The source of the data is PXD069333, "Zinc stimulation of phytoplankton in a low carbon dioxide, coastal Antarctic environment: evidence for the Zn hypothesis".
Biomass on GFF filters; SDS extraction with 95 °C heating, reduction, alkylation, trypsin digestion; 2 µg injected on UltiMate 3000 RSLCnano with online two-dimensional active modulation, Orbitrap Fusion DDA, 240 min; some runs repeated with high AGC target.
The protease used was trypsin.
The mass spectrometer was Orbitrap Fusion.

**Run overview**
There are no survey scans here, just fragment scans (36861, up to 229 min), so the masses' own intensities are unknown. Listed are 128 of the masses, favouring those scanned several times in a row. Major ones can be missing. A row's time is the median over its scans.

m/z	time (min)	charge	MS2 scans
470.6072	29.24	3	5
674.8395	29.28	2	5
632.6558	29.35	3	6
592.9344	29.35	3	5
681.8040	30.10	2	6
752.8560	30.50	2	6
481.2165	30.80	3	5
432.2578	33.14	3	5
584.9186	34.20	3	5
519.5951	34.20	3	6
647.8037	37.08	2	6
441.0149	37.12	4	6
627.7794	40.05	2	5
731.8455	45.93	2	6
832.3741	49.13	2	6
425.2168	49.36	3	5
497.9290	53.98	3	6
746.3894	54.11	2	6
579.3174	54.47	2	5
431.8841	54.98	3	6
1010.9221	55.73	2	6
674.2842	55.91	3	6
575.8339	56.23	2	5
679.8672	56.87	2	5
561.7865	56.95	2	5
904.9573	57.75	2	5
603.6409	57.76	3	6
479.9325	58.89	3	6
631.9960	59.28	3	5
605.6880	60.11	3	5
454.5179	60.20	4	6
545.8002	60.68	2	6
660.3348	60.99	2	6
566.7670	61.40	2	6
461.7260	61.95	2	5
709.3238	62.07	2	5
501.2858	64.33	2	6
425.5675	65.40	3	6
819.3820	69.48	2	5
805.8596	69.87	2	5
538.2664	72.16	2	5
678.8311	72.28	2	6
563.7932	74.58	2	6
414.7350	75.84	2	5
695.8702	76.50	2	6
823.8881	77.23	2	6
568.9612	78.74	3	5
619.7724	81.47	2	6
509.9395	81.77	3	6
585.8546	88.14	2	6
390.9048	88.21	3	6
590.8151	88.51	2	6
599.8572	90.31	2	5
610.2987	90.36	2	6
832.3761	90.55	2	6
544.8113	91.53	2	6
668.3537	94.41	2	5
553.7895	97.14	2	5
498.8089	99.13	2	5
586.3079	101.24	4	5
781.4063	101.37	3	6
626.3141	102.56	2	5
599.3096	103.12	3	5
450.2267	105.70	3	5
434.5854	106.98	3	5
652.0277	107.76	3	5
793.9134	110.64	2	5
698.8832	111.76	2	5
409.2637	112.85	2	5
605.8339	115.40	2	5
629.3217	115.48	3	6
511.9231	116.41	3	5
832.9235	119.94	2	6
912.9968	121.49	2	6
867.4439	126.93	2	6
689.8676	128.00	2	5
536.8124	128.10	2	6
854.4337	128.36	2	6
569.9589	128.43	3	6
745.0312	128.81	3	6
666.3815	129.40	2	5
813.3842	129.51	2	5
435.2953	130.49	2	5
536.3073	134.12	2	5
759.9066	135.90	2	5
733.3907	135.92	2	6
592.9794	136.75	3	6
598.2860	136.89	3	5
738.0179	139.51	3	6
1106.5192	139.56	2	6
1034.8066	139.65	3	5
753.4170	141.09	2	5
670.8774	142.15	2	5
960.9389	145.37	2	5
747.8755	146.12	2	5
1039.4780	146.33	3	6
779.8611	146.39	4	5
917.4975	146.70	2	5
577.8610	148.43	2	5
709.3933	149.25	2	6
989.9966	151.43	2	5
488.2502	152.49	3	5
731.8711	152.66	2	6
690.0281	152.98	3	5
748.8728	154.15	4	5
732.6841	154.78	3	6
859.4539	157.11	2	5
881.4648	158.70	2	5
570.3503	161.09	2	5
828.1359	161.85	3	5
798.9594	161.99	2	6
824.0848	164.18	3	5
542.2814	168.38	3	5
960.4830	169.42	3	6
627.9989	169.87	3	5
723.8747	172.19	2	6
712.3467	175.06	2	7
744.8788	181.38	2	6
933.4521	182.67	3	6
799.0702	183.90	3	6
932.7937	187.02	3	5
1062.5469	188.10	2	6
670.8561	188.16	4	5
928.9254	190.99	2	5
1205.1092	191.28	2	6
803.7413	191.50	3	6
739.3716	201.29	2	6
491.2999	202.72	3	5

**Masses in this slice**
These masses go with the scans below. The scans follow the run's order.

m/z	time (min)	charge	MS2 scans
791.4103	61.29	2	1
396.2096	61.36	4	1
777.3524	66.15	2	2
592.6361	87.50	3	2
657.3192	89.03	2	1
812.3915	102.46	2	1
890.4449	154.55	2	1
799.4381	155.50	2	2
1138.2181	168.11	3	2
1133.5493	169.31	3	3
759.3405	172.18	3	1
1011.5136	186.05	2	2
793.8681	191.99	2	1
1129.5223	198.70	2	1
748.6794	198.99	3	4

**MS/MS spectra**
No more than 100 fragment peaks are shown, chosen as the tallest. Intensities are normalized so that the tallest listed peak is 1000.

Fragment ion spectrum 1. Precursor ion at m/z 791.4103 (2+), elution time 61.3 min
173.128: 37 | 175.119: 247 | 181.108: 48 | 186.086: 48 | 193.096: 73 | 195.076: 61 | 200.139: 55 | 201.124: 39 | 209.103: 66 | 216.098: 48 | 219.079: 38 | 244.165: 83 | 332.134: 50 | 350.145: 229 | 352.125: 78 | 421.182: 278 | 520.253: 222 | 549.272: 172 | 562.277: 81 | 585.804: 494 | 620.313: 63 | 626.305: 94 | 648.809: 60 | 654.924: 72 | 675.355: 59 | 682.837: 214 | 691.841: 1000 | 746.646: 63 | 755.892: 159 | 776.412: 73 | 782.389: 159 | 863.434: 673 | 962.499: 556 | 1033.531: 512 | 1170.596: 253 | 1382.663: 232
Fragment ions:
  175.119 y1
  562.277 y5
  675.355 y6
  776.412 y7
  863.434 y8
  962.499 y9
  1033.531 y10
  1170.596 y11
  585.804 y11^2+
  1382.663 y13
  691.841 y13^2+
  755.892 y14^2+
  200.139 b2
  549.272 b5
  620.313 b6
  682.837 y13-18^2+
  173.128 internal-LS-28
  181.108 internal-HA-28
  201.124 internal-LS
  209.103 internal-HA
  350.145 internal-PDH
  421.182 internal-PDHA
  520.253 internal-PDHAV
Interpretation: AKPDHAVSTLSGGWR
Confidence: confident

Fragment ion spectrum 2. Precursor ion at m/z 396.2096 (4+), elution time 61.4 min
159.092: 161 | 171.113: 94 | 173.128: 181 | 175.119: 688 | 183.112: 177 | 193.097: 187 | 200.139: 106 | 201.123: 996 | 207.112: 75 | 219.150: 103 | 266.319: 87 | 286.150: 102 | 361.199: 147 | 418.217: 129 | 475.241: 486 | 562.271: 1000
The same neutral mass as scan 1, at another charge and at about the same time. Shared peaks include that scan's b2, y1 and y5.
Fragment ions:
  175.119 y1
  361.199 y2
  418.217 y3
  475.241 y4
  562.271 y5
  200.139 b2
  183.112 b2-17
  171.113 internal-AV
  173.128 internal-LS-28
  201.123 internal-LS
  159.092 immonium W
Interpretation: AKPDHAVSTLSGGWR
Confidence: fairly confident

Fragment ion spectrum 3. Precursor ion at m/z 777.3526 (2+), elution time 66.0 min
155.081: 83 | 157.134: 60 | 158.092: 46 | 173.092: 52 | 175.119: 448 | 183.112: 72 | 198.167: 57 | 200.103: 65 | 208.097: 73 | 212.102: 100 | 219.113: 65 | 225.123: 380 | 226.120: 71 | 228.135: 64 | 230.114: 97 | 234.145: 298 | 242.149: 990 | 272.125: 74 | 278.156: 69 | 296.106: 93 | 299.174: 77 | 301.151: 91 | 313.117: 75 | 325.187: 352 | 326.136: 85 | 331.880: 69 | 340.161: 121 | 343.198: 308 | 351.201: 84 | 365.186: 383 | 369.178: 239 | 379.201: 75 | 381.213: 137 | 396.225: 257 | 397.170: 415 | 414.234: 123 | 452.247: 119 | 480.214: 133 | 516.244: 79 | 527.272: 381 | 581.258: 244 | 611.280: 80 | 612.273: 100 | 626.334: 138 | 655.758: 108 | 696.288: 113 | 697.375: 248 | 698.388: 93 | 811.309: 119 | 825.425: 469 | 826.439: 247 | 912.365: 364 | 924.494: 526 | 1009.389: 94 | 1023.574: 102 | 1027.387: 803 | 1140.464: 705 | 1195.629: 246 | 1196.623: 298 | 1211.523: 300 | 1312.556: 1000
Fragment ions:
  278.156 y2
  365.186 y3
  480.214 y4
  581.258 y5
  696.288 y6
  811.309 y7
  912.365 y8
  1027.387 y9
  1140.464 y10
  1211.523 y11
  1312.556 y12
  242.149 b2
  343.198 b3
  414.234 b4
  1009.389 y9-18
  225.123 b2-17
  325.187 b3-18
  396.225 b4-18
  155.081 internal-TA-18
  173.092 internal-TA
  212.102 internal-QT-18
  230.114 internal-QT
  301.151 internal-QTA
Interpretation: LQTAIDTDDTDSMK
Confidence: confident

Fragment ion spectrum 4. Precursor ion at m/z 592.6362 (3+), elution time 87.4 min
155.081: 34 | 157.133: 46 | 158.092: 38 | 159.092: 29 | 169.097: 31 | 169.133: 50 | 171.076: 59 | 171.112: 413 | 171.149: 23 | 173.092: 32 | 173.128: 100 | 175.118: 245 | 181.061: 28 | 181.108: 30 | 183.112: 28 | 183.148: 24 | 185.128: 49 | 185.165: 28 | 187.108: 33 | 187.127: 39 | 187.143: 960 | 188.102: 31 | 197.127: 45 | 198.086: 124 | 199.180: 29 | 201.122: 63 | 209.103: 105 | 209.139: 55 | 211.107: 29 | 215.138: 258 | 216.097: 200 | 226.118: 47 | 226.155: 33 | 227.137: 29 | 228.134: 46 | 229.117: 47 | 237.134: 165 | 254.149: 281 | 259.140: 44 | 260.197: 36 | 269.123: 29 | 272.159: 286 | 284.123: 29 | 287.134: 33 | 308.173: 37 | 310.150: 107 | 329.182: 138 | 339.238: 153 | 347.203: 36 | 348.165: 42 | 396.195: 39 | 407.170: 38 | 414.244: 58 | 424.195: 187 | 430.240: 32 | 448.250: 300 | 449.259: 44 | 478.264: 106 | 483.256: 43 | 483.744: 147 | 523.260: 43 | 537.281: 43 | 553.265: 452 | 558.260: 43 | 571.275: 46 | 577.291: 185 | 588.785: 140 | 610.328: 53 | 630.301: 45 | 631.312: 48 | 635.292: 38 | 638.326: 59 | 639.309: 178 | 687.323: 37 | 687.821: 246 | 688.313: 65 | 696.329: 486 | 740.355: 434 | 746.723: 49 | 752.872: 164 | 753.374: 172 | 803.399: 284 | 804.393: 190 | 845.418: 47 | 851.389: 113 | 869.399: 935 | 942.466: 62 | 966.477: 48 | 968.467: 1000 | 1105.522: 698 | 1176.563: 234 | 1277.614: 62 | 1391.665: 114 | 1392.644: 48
Fragment ions:
  175.118 y1
  347.203 y3
  448.250 y4
  577.291 y5
  740.355 y6
  869.399 y7
  968.467 y8
  1105.522 y9
  553.265 y9^2+
  1176.563 y10
  588.785 y10^2+
  1277.614 y11
  639.309 y11^2+
  1391.665 y12
  696.329 y12^2+
  752.872 y13^2+
  803.399 y14^2+
  171.112 b2
  272.159 b3
  158.092 y1-17
  259.140 y2-17
  430.240 y4-18
  851.389 y7-18
  630.301 y11-18^2+
  687.323 y12-18^2+
  687.821 y12-17^2+
  254.149 b3-18
  155.081 internal-TA-18
  173.092 internal-TA
  181.108 internal-AH-28
  187.143 internal-IT-28
  188.102 internal-NT-28
  197.127 internal-IT-18
  198.086 internal-NT-18
  201.122 internal-VE-28
  209.103 internal-AH
  209.139 internal-HV-28
  211.107 internal-VE-18
  215.138 internal-IT
  216.097 internal-NT
  228.134 internal-IN
  229.117 internal-VE
  237.134 internal-HV
  269.123 internal-NTA-18
  287.134 internal-NTA
  308.173 internal-AHV
  310.150 internal-TAH
  329.182 internal-TIN
  424.195 internal-NTAH
  753.374 y13^2+ 13C
Interpretation: GITINTAHVEYETATR
Confidence: confident

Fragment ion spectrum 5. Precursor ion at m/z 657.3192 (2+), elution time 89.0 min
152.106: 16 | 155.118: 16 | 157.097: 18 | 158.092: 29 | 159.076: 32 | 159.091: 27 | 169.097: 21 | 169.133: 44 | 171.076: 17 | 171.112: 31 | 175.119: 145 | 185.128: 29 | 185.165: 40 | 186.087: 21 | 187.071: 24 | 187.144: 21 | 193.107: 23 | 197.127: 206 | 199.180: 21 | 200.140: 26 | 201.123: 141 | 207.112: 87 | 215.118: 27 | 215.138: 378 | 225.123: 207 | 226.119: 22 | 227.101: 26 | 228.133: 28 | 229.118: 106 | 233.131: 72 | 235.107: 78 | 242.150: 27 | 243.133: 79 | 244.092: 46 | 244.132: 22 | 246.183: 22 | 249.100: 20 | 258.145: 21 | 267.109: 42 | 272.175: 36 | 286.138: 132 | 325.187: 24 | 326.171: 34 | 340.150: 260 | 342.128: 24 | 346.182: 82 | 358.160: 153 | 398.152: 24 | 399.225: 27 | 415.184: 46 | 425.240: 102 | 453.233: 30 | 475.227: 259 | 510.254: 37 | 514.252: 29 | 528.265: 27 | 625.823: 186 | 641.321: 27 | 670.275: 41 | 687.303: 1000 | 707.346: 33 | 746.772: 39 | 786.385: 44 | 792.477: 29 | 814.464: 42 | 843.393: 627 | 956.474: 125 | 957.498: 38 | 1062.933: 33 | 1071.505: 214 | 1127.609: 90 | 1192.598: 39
Fragment ions:
  175.119 y1
  346.182 y3
  475.227 y4
  687.303 y6
  843.393 y8
  956.474 y9
  1071.505 y10
  243.133 b2
  358.160 b3
  528.265 b5
  158.092 y1-17
  670.275 y6-17
  225.123 b2-18
  340.150 b3-18
  453.233 b4-18
  510.254 b5-18
  215.138 a2
  157.097 internal-GV
  169.133 internal-VP-28
  171.112 internal-IG
  197.127 internal-VP
  201.123 internal-ID-28
  229.118 internal-ID
  244.092 internal-EN
  286.138 internal-DIG
  342.128 internal-PDE
  399.225 internal-IDIG
Interpretation: EIDIGVPDENGR
Confidence: confident

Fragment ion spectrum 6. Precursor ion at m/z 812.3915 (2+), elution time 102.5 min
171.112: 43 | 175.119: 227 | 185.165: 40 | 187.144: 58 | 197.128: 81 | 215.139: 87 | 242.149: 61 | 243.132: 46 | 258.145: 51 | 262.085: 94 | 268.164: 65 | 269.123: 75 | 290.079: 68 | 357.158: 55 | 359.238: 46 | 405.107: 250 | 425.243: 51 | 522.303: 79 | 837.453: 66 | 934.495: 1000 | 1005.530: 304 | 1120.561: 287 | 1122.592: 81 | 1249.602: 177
Fragment ions:
  175.119 y1
  359.238 y3
  522.303 y4
  837.453 y7
  934.495 y8
  1005.530 y9
  1120.561 y10
  1249.602 y11
  215.139 b2
  197.128 b2-18
  357.158 b3-18
  187.144 a2
  262.085 internal-TC[Carbamidomethyl]
  290.079 internal-C[Carbamidomethyl]E
  405.107 internal-C[Carbamidomethyl]ED
Interpretation: LTC[Carbamidomethyl]EDAPSVEYLAR
Confidence: confident

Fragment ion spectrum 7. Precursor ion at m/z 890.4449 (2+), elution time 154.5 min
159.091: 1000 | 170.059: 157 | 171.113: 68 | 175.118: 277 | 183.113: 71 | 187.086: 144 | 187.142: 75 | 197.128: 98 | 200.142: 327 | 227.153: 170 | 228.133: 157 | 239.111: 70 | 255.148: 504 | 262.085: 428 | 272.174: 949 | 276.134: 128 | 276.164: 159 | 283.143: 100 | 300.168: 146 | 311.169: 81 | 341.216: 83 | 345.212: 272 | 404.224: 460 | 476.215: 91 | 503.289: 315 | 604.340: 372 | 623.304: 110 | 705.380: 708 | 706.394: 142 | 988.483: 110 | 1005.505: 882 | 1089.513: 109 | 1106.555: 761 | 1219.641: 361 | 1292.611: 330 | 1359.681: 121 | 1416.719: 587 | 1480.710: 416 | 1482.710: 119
Fragment ions:
  175.118 y1
  276.164 y2
  404.224 y3
  503.289 y4
  604.340 y5
  705.380 y6
  1005.505 y8
  1106.555 y9
  1219.641 y10
  1480.710 y13
  300.168 b2
  988.483 y8-17
  1089.513 y9-17
  1416.719 y13-64
  272.174 a2
  171.113 internal-LG
  228.133 internal-VQ
  262.085 internal-GGM[Oxidation]
  476.215 internal-M[Oxidation]LTN
  159.091 immonium W
Interpretation: WLGGM[Oxidation]LTNWTTVQTR
Confidence: confident

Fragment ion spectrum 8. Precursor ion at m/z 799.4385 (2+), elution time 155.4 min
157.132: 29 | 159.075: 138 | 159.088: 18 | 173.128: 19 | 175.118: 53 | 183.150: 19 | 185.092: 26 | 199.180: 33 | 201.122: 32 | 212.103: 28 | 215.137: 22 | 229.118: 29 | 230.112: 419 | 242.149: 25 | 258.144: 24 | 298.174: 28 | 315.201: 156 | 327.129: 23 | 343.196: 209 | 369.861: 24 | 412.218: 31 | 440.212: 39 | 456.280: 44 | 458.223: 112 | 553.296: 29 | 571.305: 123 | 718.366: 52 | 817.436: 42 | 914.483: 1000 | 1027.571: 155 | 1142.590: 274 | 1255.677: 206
Fragment ions:
  175.118 y1
  718.366 y7
  817.436 y8
  914.483 y9
  1027.571 y10
  1142.590 y11
  1255.677 y12
  159.075 b2
  230.112 b3
  343.196 b4
  456.280 b5
  571.305 b6
  212.103 b3-18
  553.296 b6-18
  315.201 a4
  201.122 internal-ID-28
  229.118 internal-ID
  242.149 internal-GAI
Interpretation: TGAIIDIPVGQGMLGR
Confidence: confident

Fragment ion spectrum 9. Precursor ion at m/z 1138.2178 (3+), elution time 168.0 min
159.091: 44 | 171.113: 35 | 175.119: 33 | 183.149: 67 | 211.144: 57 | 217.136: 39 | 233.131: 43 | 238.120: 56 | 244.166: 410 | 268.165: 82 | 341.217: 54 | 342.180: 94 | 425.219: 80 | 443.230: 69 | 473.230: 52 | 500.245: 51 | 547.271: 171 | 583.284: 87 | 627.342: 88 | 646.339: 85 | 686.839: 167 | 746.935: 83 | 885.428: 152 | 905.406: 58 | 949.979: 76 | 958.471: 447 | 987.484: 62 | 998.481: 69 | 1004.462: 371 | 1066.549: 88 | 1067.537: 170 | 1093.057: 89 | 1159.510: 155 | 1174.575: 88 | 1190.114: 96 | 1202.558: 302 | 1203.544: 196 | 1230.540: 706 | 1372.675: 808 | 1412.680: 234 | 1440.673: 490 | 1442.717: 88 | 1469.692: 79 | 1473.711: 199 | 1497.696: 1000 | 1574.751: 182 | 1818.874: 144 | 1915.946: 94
Fragment ions:
  244.166 y2
  547.271 y5
  646.339 y6
  1004.462 y9
  1174.575 y11
  1372.675 y13
  686.839 y13^2+
  1473.711 y14
  1574.751 y15
  1818.874 y17
  1915.946 y18
  958.471 y18^2+
  627.342 b5
  885.428 b7
  500.245 b9^2+
  1159.510 b10
  1230.540 b11
  1440.673 b13
  1497.696 b14
  949.979 y18-17^2+
  1412.680 a13
  1469.692 a14
  171.113 internal-LG
  183.149 internal-PL-28
  211.144 internal-PL
  268.165 internal-PLG
  342.180 internal-PPF
  443.230 internal-PPFT
  159.091 immonium W
Interpretation: LRLD[Methyl]DEEGGC[Carbamidomethyl]APLGPPFTTPTGIGWDVSSEPK
Confidence: doubtful
Also possible: LRLDD[Methyl]EEGGC[Carbamidomethyl]APLGPPFTTPTGIGWDVSSEPK, doubtful; LR[Methyl]LDDEEGGC[Carbamidomethyl]APLGPPFTTPTGIGWDVSSEPK, doubtful
Localization is not certain.

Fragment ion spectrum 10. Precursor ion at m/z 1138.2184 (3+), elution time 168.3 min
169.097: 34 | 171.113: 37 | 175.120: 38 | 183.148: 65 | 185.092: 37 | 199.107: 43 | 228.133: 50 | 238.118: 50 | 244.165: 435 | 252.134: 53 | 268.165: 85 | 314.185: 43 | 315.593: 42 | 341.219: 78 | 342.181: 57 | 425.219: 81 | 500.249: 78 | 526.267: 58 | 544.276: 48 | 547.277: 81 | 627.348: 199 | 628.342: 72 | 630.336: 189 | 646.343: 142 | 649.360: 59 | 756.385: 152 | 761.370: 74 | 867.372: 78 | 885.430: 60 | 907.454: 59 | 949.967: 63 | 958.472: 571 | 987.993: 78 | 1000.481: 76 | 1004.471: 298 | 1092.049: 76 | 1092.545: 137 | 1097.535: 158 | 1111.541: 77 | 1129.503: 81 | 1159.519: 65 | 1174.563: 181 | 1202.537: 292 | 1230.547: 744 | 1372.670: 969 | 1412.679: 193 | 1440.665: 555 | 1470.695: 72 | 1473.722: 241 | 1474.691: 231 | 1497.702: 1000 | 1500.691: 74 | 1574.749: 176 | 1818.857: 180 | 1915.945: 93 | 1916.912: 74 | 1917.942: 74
Fragment ions:
  244.165 y2
  547.277 y5
  646.343 y6
  761.370 y7
  1004.471 y9
  1174.563 y11
  1372.670 y13
  1473.722 y14
  1574.749 y15
  1818.857 y17
  1915.945 y18
  958.472 y18^2+
  1092.049 y21^2+
  627.348 b5
  756.385 b6
  885.430 b7
  500.249 b9^2+
  1159.519 b10
  1230.547 b11
  1440.665 b13
  1497.702 b14
  628.342 y6-18
  949.967 y18-17^2+
  1111.541 b21-17^2+
  1412.679 a13
  169.097 internal-AP
  171.113 internal-LG
  199.107 internal-TP
  228.133 internal-GIG
  252.134 internal-GPP
  268.165 internal-PLG
  342.181 internal-PPF
  544.276 internal-PPFTT
  1092.545 y21^2+ 13C
Interpretation: LRLD[Methyl]DEEGGC[Carbamidomethyl]APLGPPFTTPTGIGWDVSSEPK
Confidence: doubtful
Also possible: LRLDD[Methyl]EEGGC[Carbamidomethyl]APLGPPFTTPTGIGWDVSSEPK, doubtful; LR[Methyl]LDDEEGGC[Carbamidomethyl]APLGPPFTTPTGIGWDVSSEPK, doubtful
Localization is not certain.

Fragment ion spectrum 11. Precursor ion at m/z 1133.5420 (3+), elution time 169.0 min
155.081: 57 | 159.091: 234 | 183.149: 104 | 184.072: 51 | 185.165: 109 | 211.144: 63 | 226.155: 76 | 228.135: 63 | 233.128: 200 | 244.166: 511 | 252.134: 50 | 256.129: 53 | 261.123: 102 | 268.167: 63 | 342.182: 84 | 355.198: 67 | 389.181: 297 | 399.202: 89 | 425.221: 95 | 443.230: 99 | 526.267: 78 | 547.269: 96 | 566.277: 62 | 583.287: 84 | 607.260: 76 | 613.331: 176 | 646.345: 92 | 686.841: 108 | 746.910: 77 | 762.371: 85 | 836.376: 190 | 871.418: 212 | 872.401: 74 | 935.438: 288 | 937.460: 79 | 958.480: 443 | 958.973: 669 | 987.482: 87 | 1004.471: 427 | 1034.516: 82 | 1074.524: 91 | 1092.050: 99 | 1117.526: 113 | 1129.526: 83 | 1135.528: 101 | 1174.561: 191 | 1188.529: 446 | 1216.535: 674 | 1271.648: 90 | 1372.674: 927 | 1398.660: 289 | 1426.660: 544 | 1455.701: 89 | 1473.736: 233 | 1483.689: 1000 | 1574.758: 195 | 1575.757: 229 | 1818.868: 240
Fragment ions:
  244.166 y2
  547.269 y5
  646.345 y6
  1004.471 y9
  1174.561 y11
  1372.674 y13
  686.841 y13^2+
  1473.736 y14
  1574.758 y15
  1818.868 y17
  958.480 y18^2+
  1092.050 y21^2+
  613.331 b5
  871.418 b7
  1216.535 b11
  1426.660 b13
  1483.689 b14
  226.155 y2-18
  355.198 y3-18
  1455.701 y14-18
  1034.516 y20-18^2+
  1188.529 a11
  1398.660 a13
  155.081 internal-GP
  183.149 internal-PL-28
  211.144 internal-PL
  228.135 internal-GIG
  252.134 internal-GPP
  256.129 internal-PTG
  268.167 internal-PLG
  342.182 internal-PPF
  399.202 internal-GPPF
  443.230 internal-PPFT
  159.091 immonium W
  1575.757 y15 13C
Interpretation: LRLDDEEGGC[Carbamidomethyl]APLGPPFTTPTGIGWDVSSEPK
Confidence: fairly confident

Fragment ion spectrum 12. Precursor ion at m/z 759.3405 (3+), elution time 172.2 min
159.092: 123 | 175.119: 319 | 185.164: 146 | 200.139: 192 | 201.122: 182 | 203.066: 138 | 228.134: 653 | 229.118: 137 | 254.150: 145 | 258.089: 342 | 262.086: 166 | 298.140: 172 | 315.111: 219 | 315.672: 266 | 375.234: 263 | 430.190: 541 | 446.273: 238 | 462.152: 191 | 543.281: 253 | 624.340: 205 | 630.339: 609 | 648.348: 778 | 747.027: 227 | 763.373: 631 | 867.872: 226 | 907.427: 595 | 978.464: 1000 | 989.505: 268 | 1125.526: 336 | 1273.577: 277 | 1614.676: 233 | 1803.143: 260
Fragment ions:
  175.119 y1
  375.234 y3
  446.273 y4
  907.427 y7
  978.464 y8
  1125.526 y9
  203.066 b2
  430.190 b4
  543.281 b5
  298.140 b3-18
  315.111 internal-PC[Carbamidomethyl]G
  159.092 immonium W
Interpretation: SDINLPC[Carbamidomethyl]GM[Oxidation]FFAQDW[Dioxidation]ASLR
Confidence: leaning
Also possible: SDINLP[Oxidation]C[Carbamidomethyl]GMFFAQDW[Dioxidation]ASLR, doubtful
Localization is not certain.

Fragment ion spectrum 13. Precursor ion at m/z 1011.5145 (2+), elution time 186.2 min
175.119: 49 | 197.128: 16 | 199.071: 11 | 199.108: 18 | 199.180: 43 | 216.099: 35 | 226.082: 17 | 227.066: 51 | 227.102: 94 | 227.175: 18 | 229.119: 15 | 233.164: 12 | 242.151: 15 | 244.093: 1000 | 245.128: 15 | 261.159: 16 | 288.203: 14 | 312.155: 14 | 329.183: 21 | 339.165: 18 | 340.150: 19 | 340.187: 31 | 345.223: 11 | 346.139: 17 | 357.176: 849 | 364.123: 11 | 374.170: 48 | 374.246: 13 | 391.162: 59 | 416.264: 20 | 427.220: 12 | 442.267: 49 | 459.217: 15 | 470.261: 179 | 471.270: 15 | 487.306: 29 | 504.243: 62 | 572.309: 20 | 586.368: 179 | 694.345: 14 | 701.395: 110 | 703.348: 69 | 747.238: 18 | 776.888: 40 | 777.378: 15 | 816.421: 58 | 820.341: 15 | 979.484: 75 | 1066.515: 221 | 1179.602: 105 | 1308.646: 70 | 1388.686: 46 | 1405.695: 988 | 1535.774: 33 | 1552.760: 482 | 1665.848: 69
Fragment ions:
  175.119 y1
  288.203 y2
  416.264 y3
  586.368 y5
  701.395 y6
  816.421 y7
  979.484 y8
  1066.515 y9
  1179.602 y10
  1308.646 y11
  1405.695 y12
  703.348 y12^2+
  1552.760 y13
  776.888 y13^2+
  1665.848 y14
  244.093 b2
  357.176 b3
  470.261 b4
  694.345 y12-18^2+
  226.082 b2-18
  227.066 b2-17
  339.165 b3-18
  340.150 b3-17
  216.099 a2
  329.183 a3
  442.267 a4
  199.108 internal-PE-28
  199.180 internal-LI-28
  227.102 internal-PE
  227.175 internal-LI
  233.164 internal-IF-28
  242.151 internal-QL
  245.128 internal-FP
  261.159 internal-IF
  340.187 internal-PEI
  374.170 internal-FPE
  374.246 internal-LIF
  427.220 internal-PEIS
Interpretation: DQLIFPEISYDDVAQLR
Confidence: confident

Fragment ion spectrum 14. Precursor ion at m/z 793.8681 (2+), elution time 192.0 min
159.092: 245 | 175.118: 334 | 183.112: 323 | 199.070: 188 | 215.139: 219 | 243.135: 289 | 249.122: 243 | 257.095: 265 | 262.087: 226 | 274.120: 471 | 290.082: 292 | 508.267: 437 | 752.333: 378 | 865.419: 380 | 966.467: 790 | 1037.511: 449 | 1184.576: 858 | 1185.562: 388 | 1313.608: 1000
Fragment ions:
  175.118 y1
  508.267 y3
  752.333 y5
  865.419 y6
  966.467 y7
  1037.511 y8
  1184.576 y9
  1313.608 y10
  274.120 b2
  215.139 internal-TI
  243.135 internal-IE
  262.087 internal-C[Carbamidomethyl]E-28
  290.082 internal-C[Carbamidomethyl]E
  159.092 immonium W
Interpretation: LC[Carbamidomethyl]EFATIEDFWR
Confidence: confident

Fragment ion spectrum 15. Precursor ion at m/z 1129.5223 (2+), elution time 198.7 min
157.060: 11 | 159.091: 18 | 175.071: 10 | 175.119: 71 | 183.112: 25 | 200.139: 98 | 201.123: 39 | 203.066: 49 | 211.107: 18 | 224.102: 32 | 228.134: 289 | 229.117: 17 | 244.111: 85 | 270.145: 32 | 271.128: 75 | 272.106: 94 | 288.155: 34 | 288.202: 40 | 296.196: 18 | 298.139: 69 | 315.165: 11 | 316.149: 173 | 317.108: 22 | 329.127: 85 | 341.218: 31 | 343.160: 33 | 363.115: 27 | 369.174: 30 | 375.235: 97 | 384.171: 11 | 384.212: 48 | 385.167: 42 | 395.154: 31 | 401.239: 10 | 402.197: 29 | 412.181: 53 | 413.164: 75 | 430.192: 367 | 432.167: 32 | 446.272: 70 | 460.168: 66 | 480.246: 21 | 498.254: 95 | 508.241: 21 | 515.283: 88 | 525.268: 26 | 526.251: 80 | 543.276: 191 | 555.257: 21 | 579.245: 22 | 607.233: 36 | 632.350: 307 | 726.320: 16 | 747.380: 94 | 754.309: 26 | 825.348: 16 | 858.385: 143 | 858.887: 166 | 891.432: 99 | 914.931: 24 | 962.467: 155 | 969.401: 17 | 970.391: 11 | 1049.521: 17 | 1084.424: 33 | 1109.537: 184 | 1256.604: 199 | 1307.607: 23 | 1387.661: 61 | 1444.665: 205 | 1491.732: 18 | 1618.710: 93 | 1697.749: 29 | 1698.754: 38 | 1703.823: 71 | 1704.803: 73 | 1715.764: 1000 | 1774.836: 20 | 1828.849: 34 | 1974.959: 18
Fragment ions:
  175.119 y1
  288.202 y2
  375.235 y3
  446.272 y4
  891.432 y7
  962.467 y8
  1109.537 y9
  1256.604 y10
  1444.665 y12
  1618.710 y13
  1715.764 y14
  858.385 y14^2+
  1828.849 y15
  914.931 y15^2+
  203.066 b2
  316.149 b3
  430.192 b4
  543.276 b5
  1697.749 y14-18
  298.139 b3-18
  412.181 b4-18
  413.164 b4-17
  525.268 b5-18
  526.251 b5-17
  175.071 a2
  288.155 a3
  402.197 a4
  515.283 a5
  183.112 internal-SL-18
  200.139 internal-IN-28
  201.123 internal-SL
  228.134 internal-IN
  229.117 internal-DI
  244.111 internal-PC[Propionamide]-28
  272.106 internal-PC[Propionamide]
  329.127 internal-PC[Propionamide]G
  341.218 internal-INL
  343.160 internal-DIN
  363.115 internal-C[Propionamide]GM
  460.168 internal-PC[Propionamide]GM
  607.233 internal-PC[Propionamide]GMF
  754.309 internal-PC[Propionamide]GMFF
  159.091 immonium W
  858.887 y14^2+ 13C
  1698.754 y14-18 13C
Interpretation: SDINLPC[Propionamide]GMFFAQDW[Oxidation]ASLR
Confidence: fairly confident

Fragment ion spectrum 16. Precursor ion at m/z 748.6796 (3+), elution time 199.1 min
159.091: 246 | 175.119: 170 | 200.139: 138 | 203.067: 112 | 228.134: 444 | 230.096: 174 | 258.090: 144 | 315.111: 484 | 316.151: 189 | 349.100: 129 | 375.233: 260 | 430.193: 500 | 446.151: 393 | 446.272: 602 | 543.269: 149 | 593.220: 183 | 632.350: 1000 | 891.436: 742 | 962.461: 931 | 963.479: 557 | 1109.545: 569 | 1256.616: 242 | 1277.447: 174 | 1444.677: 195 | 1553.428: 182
Against scan 15, the neutral mass is about 14.01 Da lighter. Recurring here: scan 15's y1, y3, y4, y7, y8, y9, y10 and y12.
Fragment ions:
  175.119 y1
  375.233 y3
  446.272 y4
  891.436 y7
  962.461 y8
  1109.545 y9
  1256.616 y10
  1444.677 y12
  203.067 b2
  316.151 b3
  430.193 b4
  543.269 b5
  200.139 internal-IN-28
  228.134 internal-IN
  230.096 internal-PC[Carbamidomethyl]-28
  258.090 internal-PC[Carbamidomethyl]
  315.111 internal-PC[Carbamidomethyl]G
  349.100 internal-C[Carbamidomethyl]GM
  446.151 internal-PC[Carbamidomethyl]GM
  593.220 internal-PC[Carbamidomethyl]GMF
  159.091 immonium W
Interpretation: SDINLPC[Carbamidomethyl]GMFFAQDW[Oxidation]ASLR
Confidence: confident

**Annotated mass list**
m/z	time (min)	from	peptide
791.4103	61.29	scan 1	AKPDHAVSTLSGGWR
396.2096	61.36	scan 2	AKPDHAVSTLSGGWR
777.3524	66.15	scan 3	LQTAIDTDDTDSMK
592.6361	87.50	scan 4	GITINTAHVEYETATR
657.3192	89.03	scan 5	EIDIGVPDENGR
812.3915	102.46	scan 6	LTC[Carbamidomethyl]EDAPSVEYLAR
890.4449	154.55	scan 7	WLGGM[Oxidation]LTNWTTVQTR
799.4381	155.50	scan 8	TGAIIDIPVGQGMLGR
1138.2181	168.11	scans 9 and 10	LRLD[Methyl]DEEGGC[Carbamidomethyl]APLGPPFTTPTGIGWDVSSEPK (site uncertain)
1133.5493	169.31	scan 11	LRLDDEEGGC[Carbamidomethyl]APLGPPFTTPTGIGWDVSSEPK
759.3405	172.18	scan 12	SDINLPC[Carbamidomethyl]GM[Oxidation]FFAQDW[Dioxidation]ASLR (site uncertain)
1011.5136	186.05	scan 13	DQLIFPEISYDDVAQLR
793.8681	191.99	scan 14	LC[Carbamidomethyl]EFATIEDFWR
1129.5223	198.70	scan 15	SDINLPC[Propionamide]GMFFAQDW[Oxidation]ASLR
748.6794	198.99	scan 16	SDINLPC[Carbamidomethyl]GMFFAQDW[Oxidation]ASLR